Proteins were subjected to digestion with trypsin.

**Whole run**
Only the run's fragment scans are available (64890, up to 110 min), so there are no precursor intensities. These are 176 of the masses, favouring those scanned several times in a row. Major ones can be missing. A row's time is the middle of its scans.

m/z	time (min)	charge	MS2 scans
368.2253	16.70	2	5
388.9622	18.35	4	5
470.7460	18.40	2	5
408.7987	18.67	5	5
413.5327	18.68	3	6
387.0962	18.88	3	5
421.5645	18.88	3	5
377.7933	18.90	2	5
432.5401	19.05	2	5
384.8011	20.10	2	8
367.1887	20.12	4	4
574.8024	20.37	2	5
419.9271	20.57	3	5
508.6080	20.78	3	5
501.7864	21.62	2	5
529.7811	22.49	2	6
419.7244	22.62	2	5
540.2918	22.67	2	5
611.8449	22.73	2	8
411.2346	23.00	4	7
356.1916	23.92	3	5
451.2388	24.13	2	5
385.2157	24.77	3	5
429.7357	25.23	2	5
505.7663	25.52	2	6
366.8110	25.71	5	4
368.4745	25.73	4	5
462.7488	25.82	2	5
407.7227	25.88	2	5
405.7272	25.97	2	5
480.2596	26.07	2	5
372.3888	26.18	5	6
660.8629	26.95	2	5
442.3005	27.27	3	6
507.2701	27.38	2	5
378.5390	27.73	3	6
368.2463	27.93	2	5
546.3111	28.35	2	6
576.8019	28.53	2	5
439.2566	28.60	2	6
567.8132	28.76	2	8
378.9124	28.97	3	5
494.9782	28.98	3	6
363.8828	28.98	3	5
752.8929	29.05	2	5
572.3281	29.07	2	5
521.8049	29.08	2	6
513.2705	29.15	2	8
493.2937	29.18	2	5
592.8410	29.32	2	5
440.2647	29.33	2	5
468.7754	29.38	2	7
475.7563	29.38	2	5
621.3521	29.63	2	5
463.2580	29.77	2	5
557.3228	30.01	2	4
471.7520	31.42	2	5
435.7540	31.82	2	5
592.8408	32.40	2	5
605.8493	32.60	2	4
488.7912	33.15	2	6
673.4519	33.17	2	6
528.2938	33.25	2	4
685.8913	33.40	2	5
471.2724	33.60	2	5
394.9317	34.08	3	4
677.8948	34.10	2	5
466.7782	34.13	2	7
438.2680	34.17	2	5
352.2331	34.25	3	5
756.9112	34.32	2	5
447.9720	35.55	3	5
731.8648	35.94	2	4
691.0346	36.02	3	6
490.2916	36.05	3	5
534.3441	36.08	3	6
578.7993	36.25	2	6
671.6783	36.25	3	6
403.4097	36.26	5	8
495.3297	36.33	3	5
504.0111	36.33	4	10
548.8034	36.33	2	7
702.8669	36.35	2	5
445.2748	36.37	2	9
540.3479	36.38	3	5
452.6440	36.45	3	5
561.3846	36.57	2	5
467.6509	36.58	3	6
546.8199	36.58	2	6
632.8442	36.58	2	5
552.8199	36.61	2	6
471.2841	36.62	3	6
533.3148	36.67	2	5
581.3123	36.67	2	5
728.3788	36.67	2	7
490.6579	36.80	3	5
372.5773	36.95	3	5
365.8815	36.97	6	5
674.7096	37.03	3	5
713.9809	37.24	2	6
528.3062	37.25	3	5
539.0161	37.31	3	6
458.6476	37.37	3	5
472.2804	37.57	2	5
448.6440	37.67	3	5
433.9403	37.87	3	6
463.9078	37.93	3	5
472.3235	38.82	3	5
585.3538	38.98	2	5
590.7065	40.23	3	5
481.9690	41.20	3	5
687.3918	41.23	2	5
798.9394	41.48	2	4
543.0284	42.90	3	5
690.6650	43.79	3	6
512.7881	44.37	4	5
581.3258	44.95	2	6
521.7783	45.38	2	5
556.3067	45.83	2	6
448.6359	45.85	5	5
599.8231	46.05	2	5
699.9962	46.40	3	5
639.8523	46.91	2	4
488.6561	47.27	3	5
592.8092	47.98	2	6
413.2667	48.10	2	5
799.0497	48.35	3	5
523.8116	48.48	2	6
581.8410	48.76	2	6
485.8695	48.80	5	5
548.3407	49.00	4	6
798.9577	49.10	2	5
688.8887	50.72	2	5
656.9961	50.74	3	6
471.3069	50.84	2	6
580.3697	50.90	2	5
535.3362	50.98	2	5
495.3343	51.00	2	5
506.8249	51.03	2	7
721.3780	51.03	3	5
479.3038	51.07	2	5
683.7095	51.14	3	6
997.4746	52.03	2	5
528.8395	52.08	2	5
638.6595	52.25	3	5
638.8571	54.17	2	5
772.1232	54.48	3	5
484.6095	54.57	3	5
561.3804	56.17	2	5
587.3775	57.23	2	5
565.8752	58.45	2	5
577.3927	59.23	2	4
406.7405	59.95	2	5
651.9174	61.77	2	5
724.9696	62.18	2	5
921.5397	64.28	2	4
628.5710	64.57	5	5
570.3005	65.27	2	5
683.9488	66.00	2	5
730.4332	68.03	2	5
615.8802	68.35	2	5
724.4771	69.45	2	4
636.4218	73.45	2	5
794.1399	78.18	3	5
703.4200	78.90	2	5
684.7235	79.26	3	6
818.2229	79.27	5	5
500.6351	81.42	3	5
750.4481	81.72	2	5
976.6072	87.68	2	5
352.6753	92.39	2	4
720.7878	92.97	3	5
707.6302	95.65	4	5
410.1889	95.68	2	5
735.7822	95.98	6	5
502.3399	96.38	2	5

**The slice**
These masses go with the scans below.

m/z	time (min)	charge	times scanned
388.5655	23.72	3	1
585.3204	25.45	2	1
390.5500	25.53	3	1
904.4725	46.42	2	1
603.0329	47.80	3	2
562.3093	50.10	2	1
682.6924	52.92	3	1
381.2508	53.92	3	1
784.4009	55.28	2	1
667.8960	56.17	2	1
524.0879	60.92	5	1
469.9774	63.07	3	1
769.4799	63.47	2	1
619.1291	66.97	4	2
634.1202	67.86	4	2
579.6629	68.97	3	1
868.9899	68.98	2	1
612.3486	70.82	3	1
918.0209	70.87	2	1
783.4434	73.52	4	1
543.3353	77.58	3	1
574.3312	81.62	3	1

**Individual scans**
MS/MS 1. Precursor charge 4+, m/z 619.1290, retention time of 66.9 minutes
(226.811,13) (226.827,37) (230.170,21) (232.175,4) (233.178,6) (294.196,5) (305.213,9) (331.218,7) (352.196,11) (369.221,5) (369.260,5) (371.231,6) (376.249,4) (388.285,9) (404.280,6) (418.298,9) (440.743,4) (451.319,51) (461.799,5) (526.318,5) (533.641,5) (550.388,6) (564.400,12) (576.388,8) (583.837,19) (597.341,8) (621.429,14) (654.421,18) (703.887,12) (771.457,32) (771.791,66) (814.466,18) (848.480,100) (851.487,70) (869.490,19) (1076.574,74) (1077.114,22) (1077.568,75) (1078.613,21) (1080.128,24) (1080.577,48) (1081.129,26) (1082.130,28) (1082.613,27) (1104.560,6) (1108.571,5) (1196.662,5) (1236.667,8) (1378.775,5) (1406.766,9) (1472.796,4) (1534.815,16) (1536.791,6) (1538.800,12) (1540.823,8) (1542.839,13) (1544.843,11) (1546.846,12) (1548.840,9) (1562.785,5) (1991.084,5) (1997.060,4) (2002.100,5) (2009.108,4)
Fragment ions: 451.32 y1, 564.40 y2, 654.42 y8^2, 369.26 b1^2, 461.80 b3^2, 526.32 b4^2, 583.84 b5^2, 533.64 b8^3, 848.48 b9^2, 305.21 cleaved tag
Proposed peptide: [TMTpro]-K[TMTpro]GQEDYLRPLTLK[TMTpro], probability 0.99

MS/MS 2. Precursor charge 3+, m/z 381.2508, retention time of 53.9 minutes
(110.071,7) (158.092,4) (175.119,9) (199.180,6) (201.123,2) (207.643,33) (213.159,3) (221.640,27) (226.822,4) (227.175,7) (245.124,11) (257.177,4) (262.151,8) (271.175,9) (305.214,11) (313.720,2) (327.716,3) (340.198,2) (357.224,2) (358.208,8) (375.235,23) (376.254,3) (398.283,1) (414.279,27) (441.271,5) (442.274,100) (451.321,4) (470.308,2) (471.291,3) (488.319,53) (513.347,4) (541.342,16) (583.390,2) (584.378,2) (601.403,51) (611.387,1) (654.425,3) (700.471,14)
Fragment ions: 175.12 y1, 262.15 y2, 375.24 y3, 488.32 y4, 601.40 y5, 700.47 y6, 442.27 b1, 221.64 b1^2, 541.34 b2, 271.18 b2^2, 654.43 b3, 327.72 b3^2, 158.09 y1-NH3, 245.12 y2-NH3, 357.22 y3-H2O, 358.21 y3-NH3, 470.31 y4-H2O, 471.29 y4-NH3, 583.39 y5-H2O, 584.38 y5-NH3, 414.28 a1, 513.35 a2, 199.18 internal-LL-CO, 201.12 internal-LS, 213.16 internal-VL, 227.18 internal-LL, 110.07 imm. H, 305.21 cleaved tag
Proposed peptide: [TMTpro]-HVLLLSR, probability 0.99

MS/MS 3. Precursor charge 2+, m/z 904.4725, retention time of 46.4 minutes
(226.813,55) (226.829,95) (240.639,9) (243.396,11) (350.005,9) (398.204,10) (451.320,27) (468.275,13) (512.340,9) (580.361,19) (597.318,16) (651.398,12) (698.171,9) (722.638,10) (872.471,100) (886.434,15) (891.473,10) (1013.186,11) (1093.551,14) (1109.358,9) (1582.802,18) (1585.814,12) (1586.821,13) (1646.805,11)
Fragment ions: 451.32 y1, 580.36 y2, 651.40 y3, 468.28 b1, 597.32 b2, 891.47 y5-NH3, 1093.55 b7-CH4SO, 872.47 precursor-CH4SO^2
Proposed peptide: [TMTpro]-YEM[Oxidation]GVQEAEK[TMTpro], probability 0.99

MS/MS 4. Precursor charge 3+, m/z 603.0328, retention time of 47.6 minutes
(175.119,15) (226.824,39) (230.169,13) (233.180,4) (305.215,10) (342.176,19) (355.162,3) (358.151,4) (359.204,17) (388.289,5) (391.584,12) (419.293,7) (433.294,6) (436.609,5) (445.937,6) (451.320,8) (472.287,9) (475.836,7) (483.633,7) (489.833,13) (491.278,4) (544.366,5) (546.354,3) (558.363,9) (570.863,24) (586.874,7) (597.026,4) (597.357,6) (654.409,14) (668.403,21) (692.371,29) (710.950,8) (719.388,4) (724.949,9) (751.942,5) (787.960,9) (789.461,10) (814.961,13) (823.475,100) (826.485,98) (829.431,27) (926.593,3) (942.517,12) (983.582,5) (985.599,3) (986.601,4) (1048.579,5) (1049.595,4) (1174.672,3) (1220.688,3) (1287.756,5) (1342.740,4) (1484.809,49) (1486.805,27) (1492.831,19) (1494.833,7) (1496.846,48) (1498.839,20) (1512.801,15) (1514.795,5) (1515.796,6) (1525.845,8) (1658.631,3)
Fragment ions: 175.12 y1, 359.20 y3, 472.29 y4, 692.37 y6, 829.43 y7, 942.52 y8, 433.29 b2^2, 489.83 b3^2, 558.36 b4^2, 586.87 b5^2, 668.40 b6^2, 724.95 b7^2, 342.18 y3-NH3, 597.03 precursor-H2O^3, 597.36 precursor-NH3^3, 358.15 internal-HGY, 305.22 cleaved tag
Proposed peptide: [TMTpro]-QK[TMTpro]LHGYLPSR, probability 0.99

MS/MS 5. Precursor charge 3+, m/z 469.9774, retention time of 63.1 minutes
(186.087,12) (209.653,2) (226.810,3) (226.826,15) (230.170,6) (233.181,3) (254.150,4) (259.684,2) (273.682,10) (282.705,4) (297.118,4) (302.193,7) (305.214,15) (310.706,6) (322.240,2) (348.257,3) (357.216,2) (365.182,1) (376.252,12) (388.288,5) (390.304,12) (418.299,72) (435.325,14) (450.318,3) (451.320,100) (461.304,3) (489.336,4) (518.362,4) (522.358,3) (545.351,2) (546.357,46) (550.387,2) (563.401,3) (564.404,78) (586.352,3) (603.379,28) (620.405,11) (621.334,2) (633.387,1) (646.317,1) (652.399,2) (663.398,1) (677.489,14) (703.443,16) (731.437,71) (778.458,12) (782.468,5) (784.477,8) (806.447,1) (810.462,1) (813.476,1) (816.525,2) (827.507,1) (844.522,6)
Fragment ions: 451.32 y1, 564.40 y2, 282.71 y2^2, 677.49 y3, 418.30 b1, 546.36 b2, 603.38 b3, 731.44 b4, 844.52 b5, 586.35 b3-NH3, 390.30 a1, 518.36 a2, 703.44 a4, 816.53 a5, 186.09 internal-QG, 305.21 cleaved tag
Proposed peptide: [TMTpro]-LQGQILK[TMTpro], probability 0.99

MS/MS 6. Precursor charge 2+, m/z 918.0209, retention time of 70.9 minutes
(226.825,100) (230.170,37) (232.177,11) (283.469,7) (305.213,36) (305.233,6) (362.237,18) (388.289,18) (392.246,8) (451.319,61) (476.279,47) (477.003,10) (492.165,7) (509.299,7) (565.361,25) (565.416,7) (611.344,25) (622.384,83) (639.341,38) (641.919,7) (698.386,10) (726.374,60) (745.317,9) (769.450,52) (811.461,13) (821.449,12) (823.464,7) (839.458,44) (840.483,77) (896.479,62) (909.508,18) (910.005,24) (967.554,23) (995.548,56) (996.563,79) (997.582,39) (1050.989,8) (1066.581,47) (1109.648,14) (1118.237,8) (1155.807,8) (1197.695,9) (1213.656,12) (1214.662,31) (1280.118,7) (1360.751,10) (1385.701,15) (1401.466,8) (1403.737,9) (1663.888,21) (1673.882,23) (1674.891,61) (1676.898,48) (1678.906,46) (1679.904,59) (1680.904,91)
Fragment ions: 451.32 y1, 565.36 y2, 622.38 y3, 769.45 y4, 840.48 y5, 1109.65 y8, 362.24 b1, 476.28 b2, 639.34 b3, 726.37 b4, 839.46 b5, 896.48 b6, 995.55 b7, 1066.58 b8, 1213.66 b9, 823.46 y5-NH3, 821.45 b5-H2O, 611.34 a3, 811.46 a5, 967.55 a7, 909.51 precursor-NH3^2, 305.21 cleaved tag, 910.01 precursor-NH3^2 13C
Proposed peptide: [TMTpro]-GNYSLGVAFGNK[TMTpro], probability 0.99

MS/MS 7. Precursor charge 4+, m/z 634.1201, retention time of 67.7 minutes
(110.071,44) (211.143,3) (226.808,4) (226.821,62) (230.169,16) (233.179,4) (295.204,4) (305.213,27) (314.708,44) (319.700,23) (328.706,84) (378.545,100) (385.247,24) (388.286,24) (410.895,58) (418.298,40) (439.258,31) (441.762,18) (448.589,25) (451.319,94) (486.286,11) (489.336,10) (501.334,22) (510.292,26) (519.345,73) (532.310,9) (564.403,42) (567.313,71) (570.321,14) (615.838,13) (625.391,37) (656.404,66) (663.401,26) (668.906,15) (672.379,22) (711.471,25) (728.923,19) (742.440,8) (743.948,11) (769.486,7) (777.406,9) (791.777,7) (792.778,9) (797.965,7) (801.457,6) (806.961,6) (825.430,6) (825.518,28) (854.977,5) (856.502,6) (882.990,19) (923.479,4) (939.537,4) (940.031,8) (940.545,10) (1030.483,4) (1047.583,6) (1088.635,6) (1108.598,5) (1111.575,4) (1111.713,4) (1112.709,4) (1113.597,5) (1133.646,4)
Fragment ions: 451.32 y1, 564.40 y2, 711.47 y3, 825.52 y4, 940.55 y5, 743.95 y7^2, 801.46 y8^2, 882.99 y9^2, 939.54 y10^2, 672.38 y11^3, 418.30 b1, 519.35 b2, 656.40 b3, 328.71 b3^2, 769.49 b4, 385.25 b4^2, 1047.58 b6, 854.98 b9^2, 570.32 b9^3, 501.33 b2-H2O, 319.70 b3-H2O^2, 777.41 internal-DK[TMTpro]NN[Deamidated], 110.07 imm. H, 305.21 cleaved tag, 940.03 y10^2 13C
Proposed peptide: [TMTpro]-LTHIYDK[TMTpro]NN[Deamidated]NFLK[TMTpro], probability 0.80; [TMTpro]-LTHIYDK[TMTpro]N[Deamidated]NNFLK[TMTpro], probability 0.15
The doubt is over which residue is modified.

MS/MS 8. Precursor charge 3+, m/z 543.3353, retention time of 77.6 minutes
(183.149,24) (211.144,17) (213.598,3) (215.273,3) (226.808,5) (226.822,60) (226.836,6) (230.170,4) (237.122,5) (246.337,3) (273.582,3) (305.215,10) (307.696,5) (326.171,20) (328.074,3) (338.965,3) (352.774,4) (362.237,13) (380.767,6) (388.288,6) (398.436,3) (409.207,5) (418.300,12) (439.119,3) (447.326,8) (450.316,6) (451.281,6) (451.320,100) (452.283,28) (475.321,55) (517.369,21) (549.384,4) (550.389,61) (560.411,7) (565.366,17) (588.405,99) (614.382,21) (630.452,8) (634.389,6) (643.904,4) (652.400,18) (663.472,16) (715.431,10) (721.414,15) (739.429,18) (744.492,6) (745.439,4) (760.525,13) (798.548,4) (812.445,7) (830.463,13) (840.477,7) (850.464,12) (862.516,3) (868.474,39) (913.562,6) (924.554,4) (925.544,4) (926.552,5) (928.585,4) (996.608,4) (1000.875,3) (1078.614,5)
Fragment ions: 451.32 y1, 550.39 y2, 663.47 y3, 760.53 y4, 380.77 y4^2, 452.28 b1, 565.37 b2, 652.40 b3, 739.43 b4, 868.47 b5, 1078.61 b7, 634.39 b3-H2O, 721.41 b4-H2O, 850.46 b5-H2O, 840.48 a5, 305.22 cleaved tag
Proposed peptide: [TMTpro]-FLSSEPLVK[TMTpro], probability 0.99

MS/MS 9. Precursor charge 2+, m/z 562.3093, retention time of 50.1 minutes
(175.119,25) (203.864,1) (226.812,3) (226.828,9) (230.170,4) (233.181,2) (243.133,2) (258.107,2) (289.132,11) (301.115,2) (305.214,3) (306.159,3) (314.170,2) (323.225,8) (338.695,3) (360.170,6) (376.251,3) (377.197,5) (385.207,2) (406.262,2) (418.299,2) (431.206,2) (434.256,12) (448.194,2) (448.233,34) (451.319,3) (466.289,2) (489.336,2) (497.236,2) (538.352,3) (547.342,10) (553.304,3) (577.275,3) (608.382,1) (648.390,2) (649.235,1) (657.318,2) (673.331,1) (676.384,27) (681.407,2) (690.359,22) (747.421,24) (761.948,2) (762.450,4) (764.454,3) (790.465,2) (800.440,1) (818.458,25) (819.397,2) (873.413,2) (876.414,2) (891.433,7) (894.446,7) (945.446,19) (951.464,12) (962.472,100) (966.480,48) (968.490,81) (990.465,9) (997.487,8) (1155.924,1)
Fragment ions: 175.12 y1, 306.16 y2, 377.20 y3, 448.23 y4, 577.28 y5, 690.36 y6, 434.26 b1, 547.34 b2, 676.38 b3, 747.42 b4, 818.46 b5, 289.13 y2-NH3, 360.17 y3-NH3, 431.21 y4-NH3, 673.33 y6-NH3, 800.44 b5-H2O, 406.26 a1, 648.39 a3, 790.47 a5, 553.30 precursor-H2O^2, 314.17 internal-LEA, 385.21 internal-LEAA, 305.21 cleaved tag
Proposed peptide: [TMTpro]-ELEAAMR, probability 0.99

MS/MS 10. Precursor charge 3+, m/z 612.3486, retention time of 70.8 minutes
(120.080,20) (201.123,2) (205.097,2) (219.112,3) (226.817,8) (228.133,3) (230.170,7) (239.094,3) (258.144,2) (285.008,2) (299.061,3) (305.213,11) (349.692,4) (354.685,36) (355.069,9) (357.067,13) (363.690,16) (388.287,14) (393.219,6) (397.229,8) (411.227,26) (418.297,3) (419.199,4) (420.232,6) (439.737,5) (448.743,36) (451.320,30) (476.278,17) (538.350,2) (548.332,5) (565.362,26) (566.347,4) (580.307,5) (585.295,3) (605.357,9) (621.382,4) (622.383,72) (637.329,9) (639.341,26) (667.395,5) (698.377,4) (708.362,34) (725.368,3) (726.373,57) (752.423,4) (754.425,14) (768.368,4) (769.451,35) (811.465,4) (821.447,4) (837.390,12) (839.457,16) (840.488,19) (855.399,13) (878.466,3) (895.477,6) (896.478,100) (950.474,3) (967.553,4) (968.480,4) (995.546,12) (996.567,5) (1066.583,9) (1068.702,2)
Same neutral mass as scan 6, in a different charge state and at about the same time. Shared peaks include that scan's b6, b7, b8, y1, y2, y3, y4 and y5.
Fragment ions: 451.32 y1, 565.36 y2, 622.38 y3, 769.45 y4, 840.49 y5, 476.28 b2, 639.34 b3, 726.37 b4, 839.46 b5, 896.48 b6, 995.55 b7, 1066.58 b8, 548.33 y2-NH3, 605.36 y3-NH3, 752.42 y4-NH3, 708.36 b4-H2O, 821.45 b5-H2O, 878.47 b6-H2O, 698.38 a4, 811.47 a5, 967.55 a7, 201.12 internal-SL, 205.10 internal-FG, 219.11 internal-AF, 228.13 internal-GVA, 258.14 internal-SLG, 120.08 imm. F, 305.21 cleaved tag
Proposed peptide: [TMTpro]-GNYSLGVAFGNK[TMTpro], probability 0.99

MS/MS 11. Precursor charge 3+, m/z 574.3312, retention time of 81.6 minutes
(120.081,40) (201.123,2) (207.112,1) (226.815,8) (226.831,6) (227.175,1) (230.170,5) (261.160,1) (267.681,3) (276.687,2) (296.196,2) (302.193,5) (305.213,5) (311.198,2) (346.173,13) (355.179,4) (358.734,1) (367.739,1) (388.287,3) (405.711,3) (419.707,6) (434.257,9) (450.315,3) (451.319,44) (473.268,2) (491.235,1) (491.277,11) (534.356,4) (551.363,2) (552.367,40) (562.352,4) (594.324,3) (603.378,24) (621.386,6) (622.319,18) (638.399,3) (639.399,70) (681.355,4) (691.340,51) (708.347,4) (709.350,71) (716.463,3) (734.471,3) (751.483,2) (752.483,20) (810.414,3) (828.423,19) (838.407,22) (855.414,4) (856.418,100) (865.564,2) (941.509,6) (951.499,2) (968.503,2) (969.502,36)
Fragment ions: 451.32 y1, 552.37 y2, 276.69 y2^2, 639.40 y3, 752.48 y4, 865.56 y5, 434.26 b1, 491.28 b2, 622.32 b3, 709.35 b4, 856.42 b5, 969.50 b6, 534.36 y2-H2O, 267.68 y2-H2O^2, 621.39 y3-H2O, 311.20 y3-H2O^2, 734.47 y4-H2O, 367.74 y4-H2O^2, 473.27 b2-H2O, 691.34 b4-H2O, 838.41 b5-H2O, 951.50 b6-H2O, 594.32 a3, 681.36 a4, 828.42 a5, 941.51 a6, 201.12 internal-LS, 227.18 internal-LL, 261.16 internal-FL, 120.08 imm. F, 305.21 cleaved tag
Proposed peptide: [TMTpro]-EGMSFLLSTK[TMTpro], probability 0.99

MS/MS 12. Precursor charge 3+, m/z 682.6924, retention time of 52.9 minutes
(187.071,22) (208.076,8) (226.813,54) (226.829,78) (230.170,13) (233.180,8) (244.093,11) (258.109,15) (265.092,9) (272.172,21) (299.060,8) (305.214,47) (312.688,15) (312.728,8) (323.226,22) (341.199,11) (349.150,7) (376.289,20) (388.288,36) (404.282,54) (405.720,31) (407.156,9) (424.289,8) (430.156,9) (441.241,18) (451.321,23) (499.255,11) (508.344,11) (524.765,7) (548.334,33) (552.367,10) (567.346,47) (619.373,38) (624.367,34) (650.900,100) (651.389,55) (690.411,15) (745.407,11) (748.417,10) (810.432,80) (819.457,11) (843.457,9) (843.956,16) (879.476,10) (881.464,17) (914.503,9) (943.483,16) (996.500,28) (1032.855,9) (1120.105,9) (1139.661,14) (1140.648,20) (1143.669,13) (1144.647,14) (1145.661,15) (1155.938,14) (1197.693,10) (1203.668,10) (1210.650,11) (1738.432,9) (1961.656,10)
Fragment ions: 404.28 b1, 567.35 b2, 624.37 b3, 810.43 b5, 881.46 b6, 996.50 b7, 843.46 b11^2, 943.48 b13^2, 376.29 a1, 244.09 internal-GGE, 258.11 internal-GEA, 407.16 internal-YGGE, 619.37 internal-ADK[TMTpro], 690.41 internal-AADK[TMTpro], 748.42 internal-DK[TMTpro]AE, 305.21 cleaved tag, 843.96 b11^2 13C
Proposed peptide: [TMTpro]-VYGGEADAADK[TMTpro]AEAA, probability 0.99

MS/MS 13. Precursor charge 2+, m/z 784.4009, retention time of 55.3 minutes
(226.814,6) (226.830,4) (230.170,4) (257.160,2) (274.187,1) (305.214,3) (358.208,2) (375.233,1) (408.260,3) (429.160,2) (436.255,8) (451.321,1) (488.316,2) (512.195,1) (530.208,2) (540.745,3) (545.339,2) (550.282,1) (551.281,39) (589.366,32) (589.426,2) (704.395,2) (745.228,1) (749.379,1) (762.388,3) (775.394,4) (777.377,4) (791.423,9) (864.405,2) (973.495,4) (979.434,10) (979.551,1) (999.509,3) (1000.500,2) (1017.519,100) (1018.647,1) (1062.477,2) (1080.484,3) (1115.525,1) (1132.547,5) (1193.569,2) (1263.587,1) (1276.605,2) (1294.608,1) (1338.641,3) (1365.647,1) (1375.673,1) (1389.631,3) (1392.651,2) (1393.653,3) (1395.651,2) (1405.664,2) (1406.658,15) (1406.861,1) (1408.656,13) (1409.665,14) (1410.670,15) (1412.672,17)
Fragment ions: 274.19 y2, 375.23 y3, 488.32 y4, 589.37 y5, 704.40 y6, 791.42 y7, 1017.52 y9, 1132.55 y10, 436.26 b1, 551.28 b2, 777.38 b4, 864.41 b5, 979.43 b6, 1080.48 b7, 1193.57 b8, 1294.61 b9, 257.16 y2-NH3, 358.21 y3-NH3, 999.51 y9-H2O, 1000.50 y9-NH3, 1115.53 y10-NH3, 1062.48 b7-H2O, 1276.61 b9-H2O, 1375.67 b10-H2O, 408.26 a1, 749.38 a4, 775.39 precursor-H2O^2, 429.16 internal-DPES, 530.21 internal-PESDT, 305.21 cleaved tag
Proposed peptide: [TMTpro]-MDPESDTLTVR, probability 0.99

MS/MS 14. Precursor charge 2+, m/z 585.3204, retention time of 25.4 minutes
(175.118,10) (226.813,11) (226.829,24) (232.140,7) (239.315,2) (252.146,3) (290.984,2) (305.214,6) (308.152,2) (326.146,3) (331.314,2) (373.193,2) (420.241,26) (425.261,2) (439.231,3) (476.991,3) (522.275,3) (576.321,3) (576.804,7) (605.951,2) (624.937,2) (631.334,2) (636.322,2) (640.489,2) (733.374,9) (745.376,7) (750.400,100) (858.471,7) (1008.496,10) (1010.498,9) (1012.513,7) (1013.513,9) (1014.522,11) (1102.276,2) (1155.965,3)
Fragment ions: 175.12 y1, 425.26 y3, 750.40 y6, 420.24 b1, 631.33 b3, 745.38 b4, 858.47 b5, 522.28 y4-NH3, 636.32 y5-NH3, 733.37 y6-NH3, 576.32 precursor-H2O^2, 576.80 precursor-NH3^2, 326.15 internal-PNN, 439.23 internal-PNNI, 305.21 cleaved tag
Proposed peptide: [TMTpro]-DPNNIHR, probability 0.90

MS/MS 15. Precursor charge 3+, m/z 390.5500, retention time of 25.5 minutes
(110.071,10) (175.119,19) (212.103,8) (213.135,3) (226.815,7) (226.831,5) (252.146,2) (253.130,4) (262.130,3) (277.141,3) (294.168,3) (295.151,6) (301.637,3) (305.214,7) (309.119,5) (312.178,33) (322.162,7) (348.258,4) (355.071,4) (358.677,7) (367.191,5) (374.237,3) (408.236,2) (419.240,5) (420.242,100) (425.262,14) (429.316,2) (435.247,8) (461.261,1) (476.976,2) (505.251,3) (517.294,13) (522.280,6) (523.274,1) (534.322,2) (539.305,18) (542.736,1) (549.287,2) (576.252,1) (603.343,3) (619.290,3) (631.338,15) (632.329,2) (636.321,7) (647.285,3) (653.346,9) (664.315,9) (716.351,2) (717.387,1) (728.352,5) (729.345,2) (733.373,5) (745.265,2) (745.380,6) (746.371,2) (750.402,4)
The same neutral mass as scan 14, in a different charge state and at about the same time. Recurring here: scan 14's b1, b3, b4, y1, y3 and y6.
Fragment ions: 175.12 y1, 312.18 y2, 425.26 y3, 213.14 y3^2, 539.31 y4, 653.35 y5, 750.40 y6, 420.24 b1, 517.29 b2, 631.34 b3, 745.38 b4, 294.17 y2-H2O, 295.15 y2-NH3, 408.24 y3-NH3, 522.28 y4-NH3, 636.32 y5-NH3, 733.37 y6-NH3, 367.19 y6-NH3^2, 728.35 b4-NH3, 603.34 a3, 717.39 a4, 212.10 internal-PN, 110.07 imm. H, 305.21 cleaved tag
Proposed peptide: [TMTpro]-DPNNIHR, probability 0.99

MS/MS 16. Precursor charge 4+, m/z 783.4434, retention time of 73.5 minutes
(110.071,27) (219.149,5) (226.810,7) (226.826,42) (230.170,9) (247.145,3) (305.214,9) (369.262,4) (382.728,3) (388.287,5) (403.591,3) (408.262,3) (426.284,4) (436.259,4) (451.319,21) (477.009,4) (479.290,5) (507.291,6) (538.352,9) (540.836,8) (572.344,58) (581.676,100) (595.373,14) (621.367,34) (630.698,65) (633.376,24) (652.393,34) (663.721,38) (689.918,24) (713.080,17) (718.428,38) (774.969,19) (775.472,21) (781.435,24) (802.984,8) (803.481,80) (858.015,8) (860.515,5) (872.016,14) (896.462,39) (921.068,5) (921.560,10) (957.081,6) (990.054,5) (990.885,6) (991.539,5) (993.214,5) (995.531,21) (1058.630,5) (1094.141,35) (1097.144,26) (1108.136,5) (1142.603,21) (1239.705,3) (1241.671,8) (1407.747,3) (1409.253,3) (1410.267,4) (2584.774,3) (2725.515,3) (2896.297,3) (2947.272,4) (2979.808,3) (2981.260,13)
Fragment ions: 451.32 y1, 538.35 y2, 595.37 y3, 652.39 y4, 781.44 y5, 896.46 y6, 995.53 y7, 1142.60 y8, 1241.67 y9, 369.26 b1^2, 426.28 b2^2, 540.84 b4^2, 633.38 b7^2, 689.92 b8^2, 718.43 b9^2, 774.97 b10^2, 803.48 b11^2, 872.02 b12^2, 581.68 b12^3, 630.70 b13^3, 663.72 b14^3, 219.15 internal-FV-CO, 247.15 internal-FV, 110.07 imm. H, 305.21 cleaved tag, 775.47 b10^2 13C
Proposed peptide: [TMTpro]-K[TMTpro]NTQGAGIGLGHFVFVDEGGSK[TMTpro], probability 0.99

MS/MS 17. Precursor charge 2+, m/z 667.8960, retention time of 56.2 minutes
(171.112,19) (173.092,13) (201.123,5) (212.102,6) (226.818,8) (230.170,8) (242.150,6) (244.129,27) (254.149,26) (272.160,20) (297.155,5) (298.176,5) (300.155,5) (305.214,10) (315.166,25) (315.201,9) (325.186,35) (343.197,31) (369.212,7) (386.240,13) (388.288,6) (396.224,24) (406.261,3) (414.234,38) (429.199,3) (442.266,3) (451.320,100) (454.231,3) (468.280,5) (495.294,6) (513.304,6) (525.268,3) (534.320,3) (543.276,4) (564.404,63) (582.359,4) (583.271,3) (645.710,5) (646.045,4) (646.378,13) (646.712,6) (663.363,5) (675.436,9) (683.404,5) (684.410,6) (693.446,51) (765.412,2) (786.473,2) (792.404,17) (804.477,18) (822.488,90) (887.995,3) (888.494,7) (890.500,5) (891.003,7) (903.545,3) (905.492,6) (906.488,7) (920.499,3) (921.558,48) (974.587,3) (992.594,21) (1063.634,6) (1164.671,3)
Fragment ions: 451.32 y1, 564.40 y2, 693.45 y3, 822.49 y4, 921.56 y5, 992.59 y6, 1063.63 y7, 1164.67 y8, 171.11 b2, 272.16 b3, 343.20 b4, 414.23 b5, 513.30 b6, 675.44 y3-H2O, 804.48 y4-H2O, 903.55 y5-H2O, 974.59 y6-H2O, 254.15 b3-H2O, 325.19 b4-H2O, 396.22 b5-H2O, 495.29 b6-H2O, 315.20 a4, 386.24 a5, 173.09 internal-TA, 201.12 internal-VT, 242.15 internal-AAV, 244.13 internal-TAA, 300.16 internal-AVE, 429.20 internal-AVEE, 305.21 cleaved tag
Proposed peptide: AVTAAVEELK[TMTpro], probability 0.99

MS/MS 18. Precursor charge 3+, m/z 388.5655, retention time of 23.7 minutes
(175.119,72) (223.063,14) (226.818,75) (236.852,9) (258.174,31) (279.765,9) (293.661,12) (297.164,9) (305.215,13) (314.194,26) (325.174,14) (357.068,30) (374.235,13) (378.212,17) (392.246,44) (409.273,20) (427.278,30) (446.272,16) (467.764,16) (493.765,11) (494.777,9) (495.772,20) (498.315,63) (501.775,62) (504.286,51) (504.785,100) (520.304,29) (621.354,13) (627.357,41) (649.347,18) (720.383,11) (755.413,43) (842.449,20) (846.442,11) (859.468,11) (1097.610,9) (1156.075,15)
Fragment ions: 175.12 y1, 258.17 y4^2, 392.25 b1, 520.30 b2, 649.35 b3, 720.38 b4, 314.19 y2-NH3, 427.28 y3-NH3, 498.32 y4-NH3, 627.36 y5-NH3, 755.41 y6-NH3, 378.21 y6-NH3^2, 621.35 a3, 305.22 cleaved tag
Proposed peptide: [TMTpro]-SQEAIRR, probability 0.98

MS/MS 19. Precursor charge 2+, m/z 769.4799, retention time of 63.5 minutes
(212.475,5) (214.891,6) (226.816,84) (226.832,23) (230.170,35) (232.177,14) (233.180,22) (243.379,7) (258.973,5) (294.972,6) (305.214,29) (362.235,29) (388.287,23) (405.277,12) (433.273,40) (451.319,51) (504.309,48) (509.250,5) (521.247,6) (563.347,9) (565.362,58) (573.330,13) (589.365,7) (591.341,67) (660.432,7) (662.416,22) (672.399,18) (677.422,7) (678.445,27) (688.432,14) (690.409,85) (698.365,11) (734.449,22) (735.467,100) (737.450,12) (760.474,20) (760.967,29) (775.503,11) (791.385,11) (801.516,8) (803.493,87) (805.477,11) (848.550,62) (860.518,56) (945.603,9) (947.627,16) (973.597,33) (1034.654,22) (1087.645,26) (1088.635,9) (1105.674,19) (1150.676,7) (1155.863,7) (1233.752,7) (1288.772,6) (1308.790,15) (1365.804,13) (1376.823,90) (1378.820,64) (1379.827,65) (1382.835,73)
Fragment ions: 451.32 y1, 565.36 y2, 678.45 y3, 735.47 y4, 848.55 y5, 947.63 y6, 1034.65 y7, 362.24 b1, 433.27 b2, 504.31 b3, 591.34 b4, 690.41 b5, 803.49 b6, 860.52 b7, 973.60 b8, 1087.65 b9, 660.43 y3-H2O, 573.33 b4-H2O, 672.40 b5-H2O, 405.28 a2, 563.35 a4, 662.42 a5, 775.50 a6, 945.60 a8, 760.47 precursor-H2O^2, 760.97 precursor-NH3^2, 305.21 cleaved tag
Proposed peptide: [TMTpro]-GAASVIGLNK[TMTpro], probability 0.99

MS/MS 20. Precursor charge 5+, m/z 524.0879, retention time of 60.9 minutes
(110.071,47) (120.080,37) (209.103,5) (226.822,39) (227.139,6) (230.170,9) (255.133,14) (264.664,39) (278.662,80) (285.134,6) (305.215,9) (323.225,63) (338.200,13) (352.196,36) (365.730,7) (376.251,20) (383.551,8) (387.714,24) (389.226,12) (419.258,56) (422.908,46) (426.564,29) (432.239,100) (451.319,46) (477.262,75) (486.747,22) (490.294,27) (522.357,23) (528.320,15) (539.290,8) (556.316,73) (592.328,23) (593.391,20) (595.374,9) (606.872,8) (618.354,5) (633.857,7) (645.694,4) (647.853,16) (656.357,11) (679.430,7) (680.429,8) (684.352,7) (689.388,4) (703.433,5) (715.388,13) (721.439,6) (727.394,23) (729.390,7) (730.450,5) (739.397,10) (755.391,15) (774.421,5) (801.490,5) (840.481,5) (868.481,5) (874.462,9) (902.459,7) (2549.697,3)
Fragment ions: 451.32 y1, 522.36 y2, 593.39 y3, 730.45 y4, 365.73 y4^2, 801.49 y5, 606.87 y9^2, 376.25 b1, 490.29 b2, 618.35 b4, 689.39 b5, 110.07 imm. H, 120.08 imm. F, 305.22 cleaved tag
Proposed peptide: [TMTpro]-ANAGAM[Oxidation]HFHFGQLIAHAAK[TMTpro], probability 0.99

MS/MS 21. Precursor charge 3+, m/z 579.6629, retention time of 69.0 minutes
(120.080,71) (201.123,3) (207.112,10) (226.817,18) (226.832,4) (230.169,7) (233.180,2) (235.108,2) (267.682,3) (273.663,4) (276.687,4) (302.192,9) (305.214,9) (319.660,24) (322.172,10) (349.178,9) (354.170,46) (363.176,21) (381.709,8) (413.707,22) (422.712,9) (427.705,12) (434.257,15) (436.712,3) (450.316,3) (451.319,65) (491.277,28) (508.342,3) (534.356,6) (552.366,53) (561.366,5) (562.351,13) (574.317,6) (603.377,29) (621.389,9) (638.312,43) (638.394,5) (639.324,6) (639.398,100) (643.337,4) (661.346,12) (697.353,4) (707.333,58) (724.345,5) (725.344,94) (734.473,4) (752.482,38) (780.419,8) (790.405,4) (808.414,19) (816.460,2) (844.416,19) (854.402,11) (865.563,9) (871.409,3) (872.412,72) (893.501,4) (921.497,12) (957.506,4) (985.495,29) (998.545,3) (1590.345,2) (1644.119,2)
Relative to scan 11, this peptide measures about 16.00 Da heavier. The peaks in common include scan 11's b1, b2, y1, y2, y2^2, y3, y4 and y5. Moved by the same mass: scan 11's b3 to 638.31, b4 to 725.34, b5 to 872.41, b6 to 985.50.
Fragment ions: 451.32 y1, 552.37 y2, 276.69 y2^2, 639.40 y3, 752.48 y4, 865.56 y5, 434.26 b1, 491.28 b2, 638.31 b3, 725.34 b4, 872.41 b5, 985.50 b6, 534.36 y2-H2O, 267.68 y2-H2O^2, 621.39 y3-H2O, 734.47 y4-H2O, 574.32 b3-CH4SO, 661.35 b4-CH4SO, 707.33 b4-H2O, 808.41 b5-CH4SO, 854.40 b5-H2O, 921.50 b6-CH4SO, 697.35 a4, 844.42 a5, 957.51 a6, 201.12 internal-LS, 207.11 internal-SF-CO, 235.11 internal-SF, 120.08 imm. F, 305.21 cleaved tag
Proposed peptide: [TMTpro]-EGM[Oxidation]SFLLSTK[TMTpro], probability 0.99

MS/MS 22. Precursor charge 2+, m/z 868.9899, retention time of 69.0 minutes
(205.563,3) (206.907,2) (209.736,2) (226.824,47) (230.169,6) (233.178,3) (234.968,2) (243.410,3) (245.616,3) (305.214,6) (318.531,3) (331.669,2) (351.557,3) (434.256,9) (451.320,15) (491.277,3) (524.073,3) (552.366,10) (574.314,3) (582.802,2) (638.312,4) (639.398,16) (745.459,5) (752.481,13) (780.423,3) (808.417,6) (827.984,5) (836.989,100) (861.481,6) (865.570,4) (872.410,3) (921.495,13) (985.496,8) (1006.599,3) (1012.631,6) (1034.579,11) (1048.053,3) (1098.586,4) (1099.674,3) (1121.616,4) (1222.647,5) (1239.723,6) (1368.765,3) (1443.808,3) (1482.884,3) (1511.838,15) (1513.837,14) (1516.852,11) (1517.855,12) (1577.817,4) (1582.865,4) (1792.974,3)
Same neutral mass as scan 21, at another charge and at about the same time. Shared peaks include scan 21's b3, b5, b6, y1, y2, y3, y4 and y5.
Fragment ions: 451.32 y1, 552.37 y2, 639.40 y3, 752.48 y4, 865.57 y5, 1012.63 y6, 1099.67 y7, 434.26 b1, 491.28 b2, 638.31 b3, 872.41 b5, 985.50 b6, 1098.59 b7, 1239.72 y9-CH4SO, 574.31 b3-CH4SO, 808.42 b5-CH4SO, 921.50 b6-CH4SO, 1034.58 b7-CH4SO, 1121.62 b8-CH4SO, 836.99 precursor-CH4SO^2, 305.21 cleaved tag
Proposed peptide: [TMTpro]-EGM[Oxidation]SFLLSTK[TMTpro], probability 0.99

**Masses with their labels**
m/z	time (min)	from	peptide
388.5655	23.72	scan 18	[TMTpro]-SQEAIRR
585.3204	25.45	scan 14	[TMTpro]-DPNNIHR
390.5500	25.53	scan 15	[TMTpro]-DPNNIHR
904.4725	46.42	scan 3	[TMTpro]-YEM[Oxidation]GVQEAEK[TMTpro]
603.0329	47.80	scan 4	[TMTpro]-QK[TMTpro]LHGYLPSR
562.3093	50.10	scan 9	[TMTpro]-ELEAAMR
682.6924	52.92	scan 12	[TMTpro]-VYGGEADAADK[TMTpro]AEAA
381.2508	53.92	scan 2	[TMTpro]-HVLLLSR
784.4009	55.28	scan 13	[TMTpro]-MDPESDTLTVR
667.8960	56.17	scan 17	AVTAAVEELK[TMTpro]
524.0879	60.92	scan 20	[TMTpro]-ANAGAM[Oxidation]HFHFGQLIAHAAK[TMTpro]
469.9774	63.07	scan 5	[TMTpro]-LQGQILK[TMTpro]
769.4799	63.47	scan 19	[TMTpro]-GAASVIGLNK[TMTpro]
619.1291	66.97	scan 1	[TMTpro]-K[TMTpro]GQEDYLRPLTLK[TMTpro]
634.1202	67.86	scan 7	[TMTpro]-LTHIYDK[TMTpro]NN[Deamidated]NFLK[TMTpro] (site uncertain)
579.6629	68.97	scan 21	[TMTpro]-EGM[Oxidation]SFLLSTK[TMTpro]
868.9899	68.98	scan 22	[TMTpro]-EGM[Oxidation]SFLLSTK[TMTpro]
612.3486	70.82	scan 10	[TMTpro]-GNYSLGVAFGNK[TMTpro]
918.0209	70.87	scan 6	[TMTpro]-GNYSLGVAFGNK[TMTpro]
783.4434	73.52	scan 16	[TMTpro]-K[TMTpro]NTQGAGIGLGHFVFVDEGGSK[TMTpro]
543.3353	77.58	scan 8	[TMTpro]-FLSSEPLVK[TMTpro]
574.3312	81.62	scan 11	[TMTpro]-EGMSFLLSTK[TMTpro]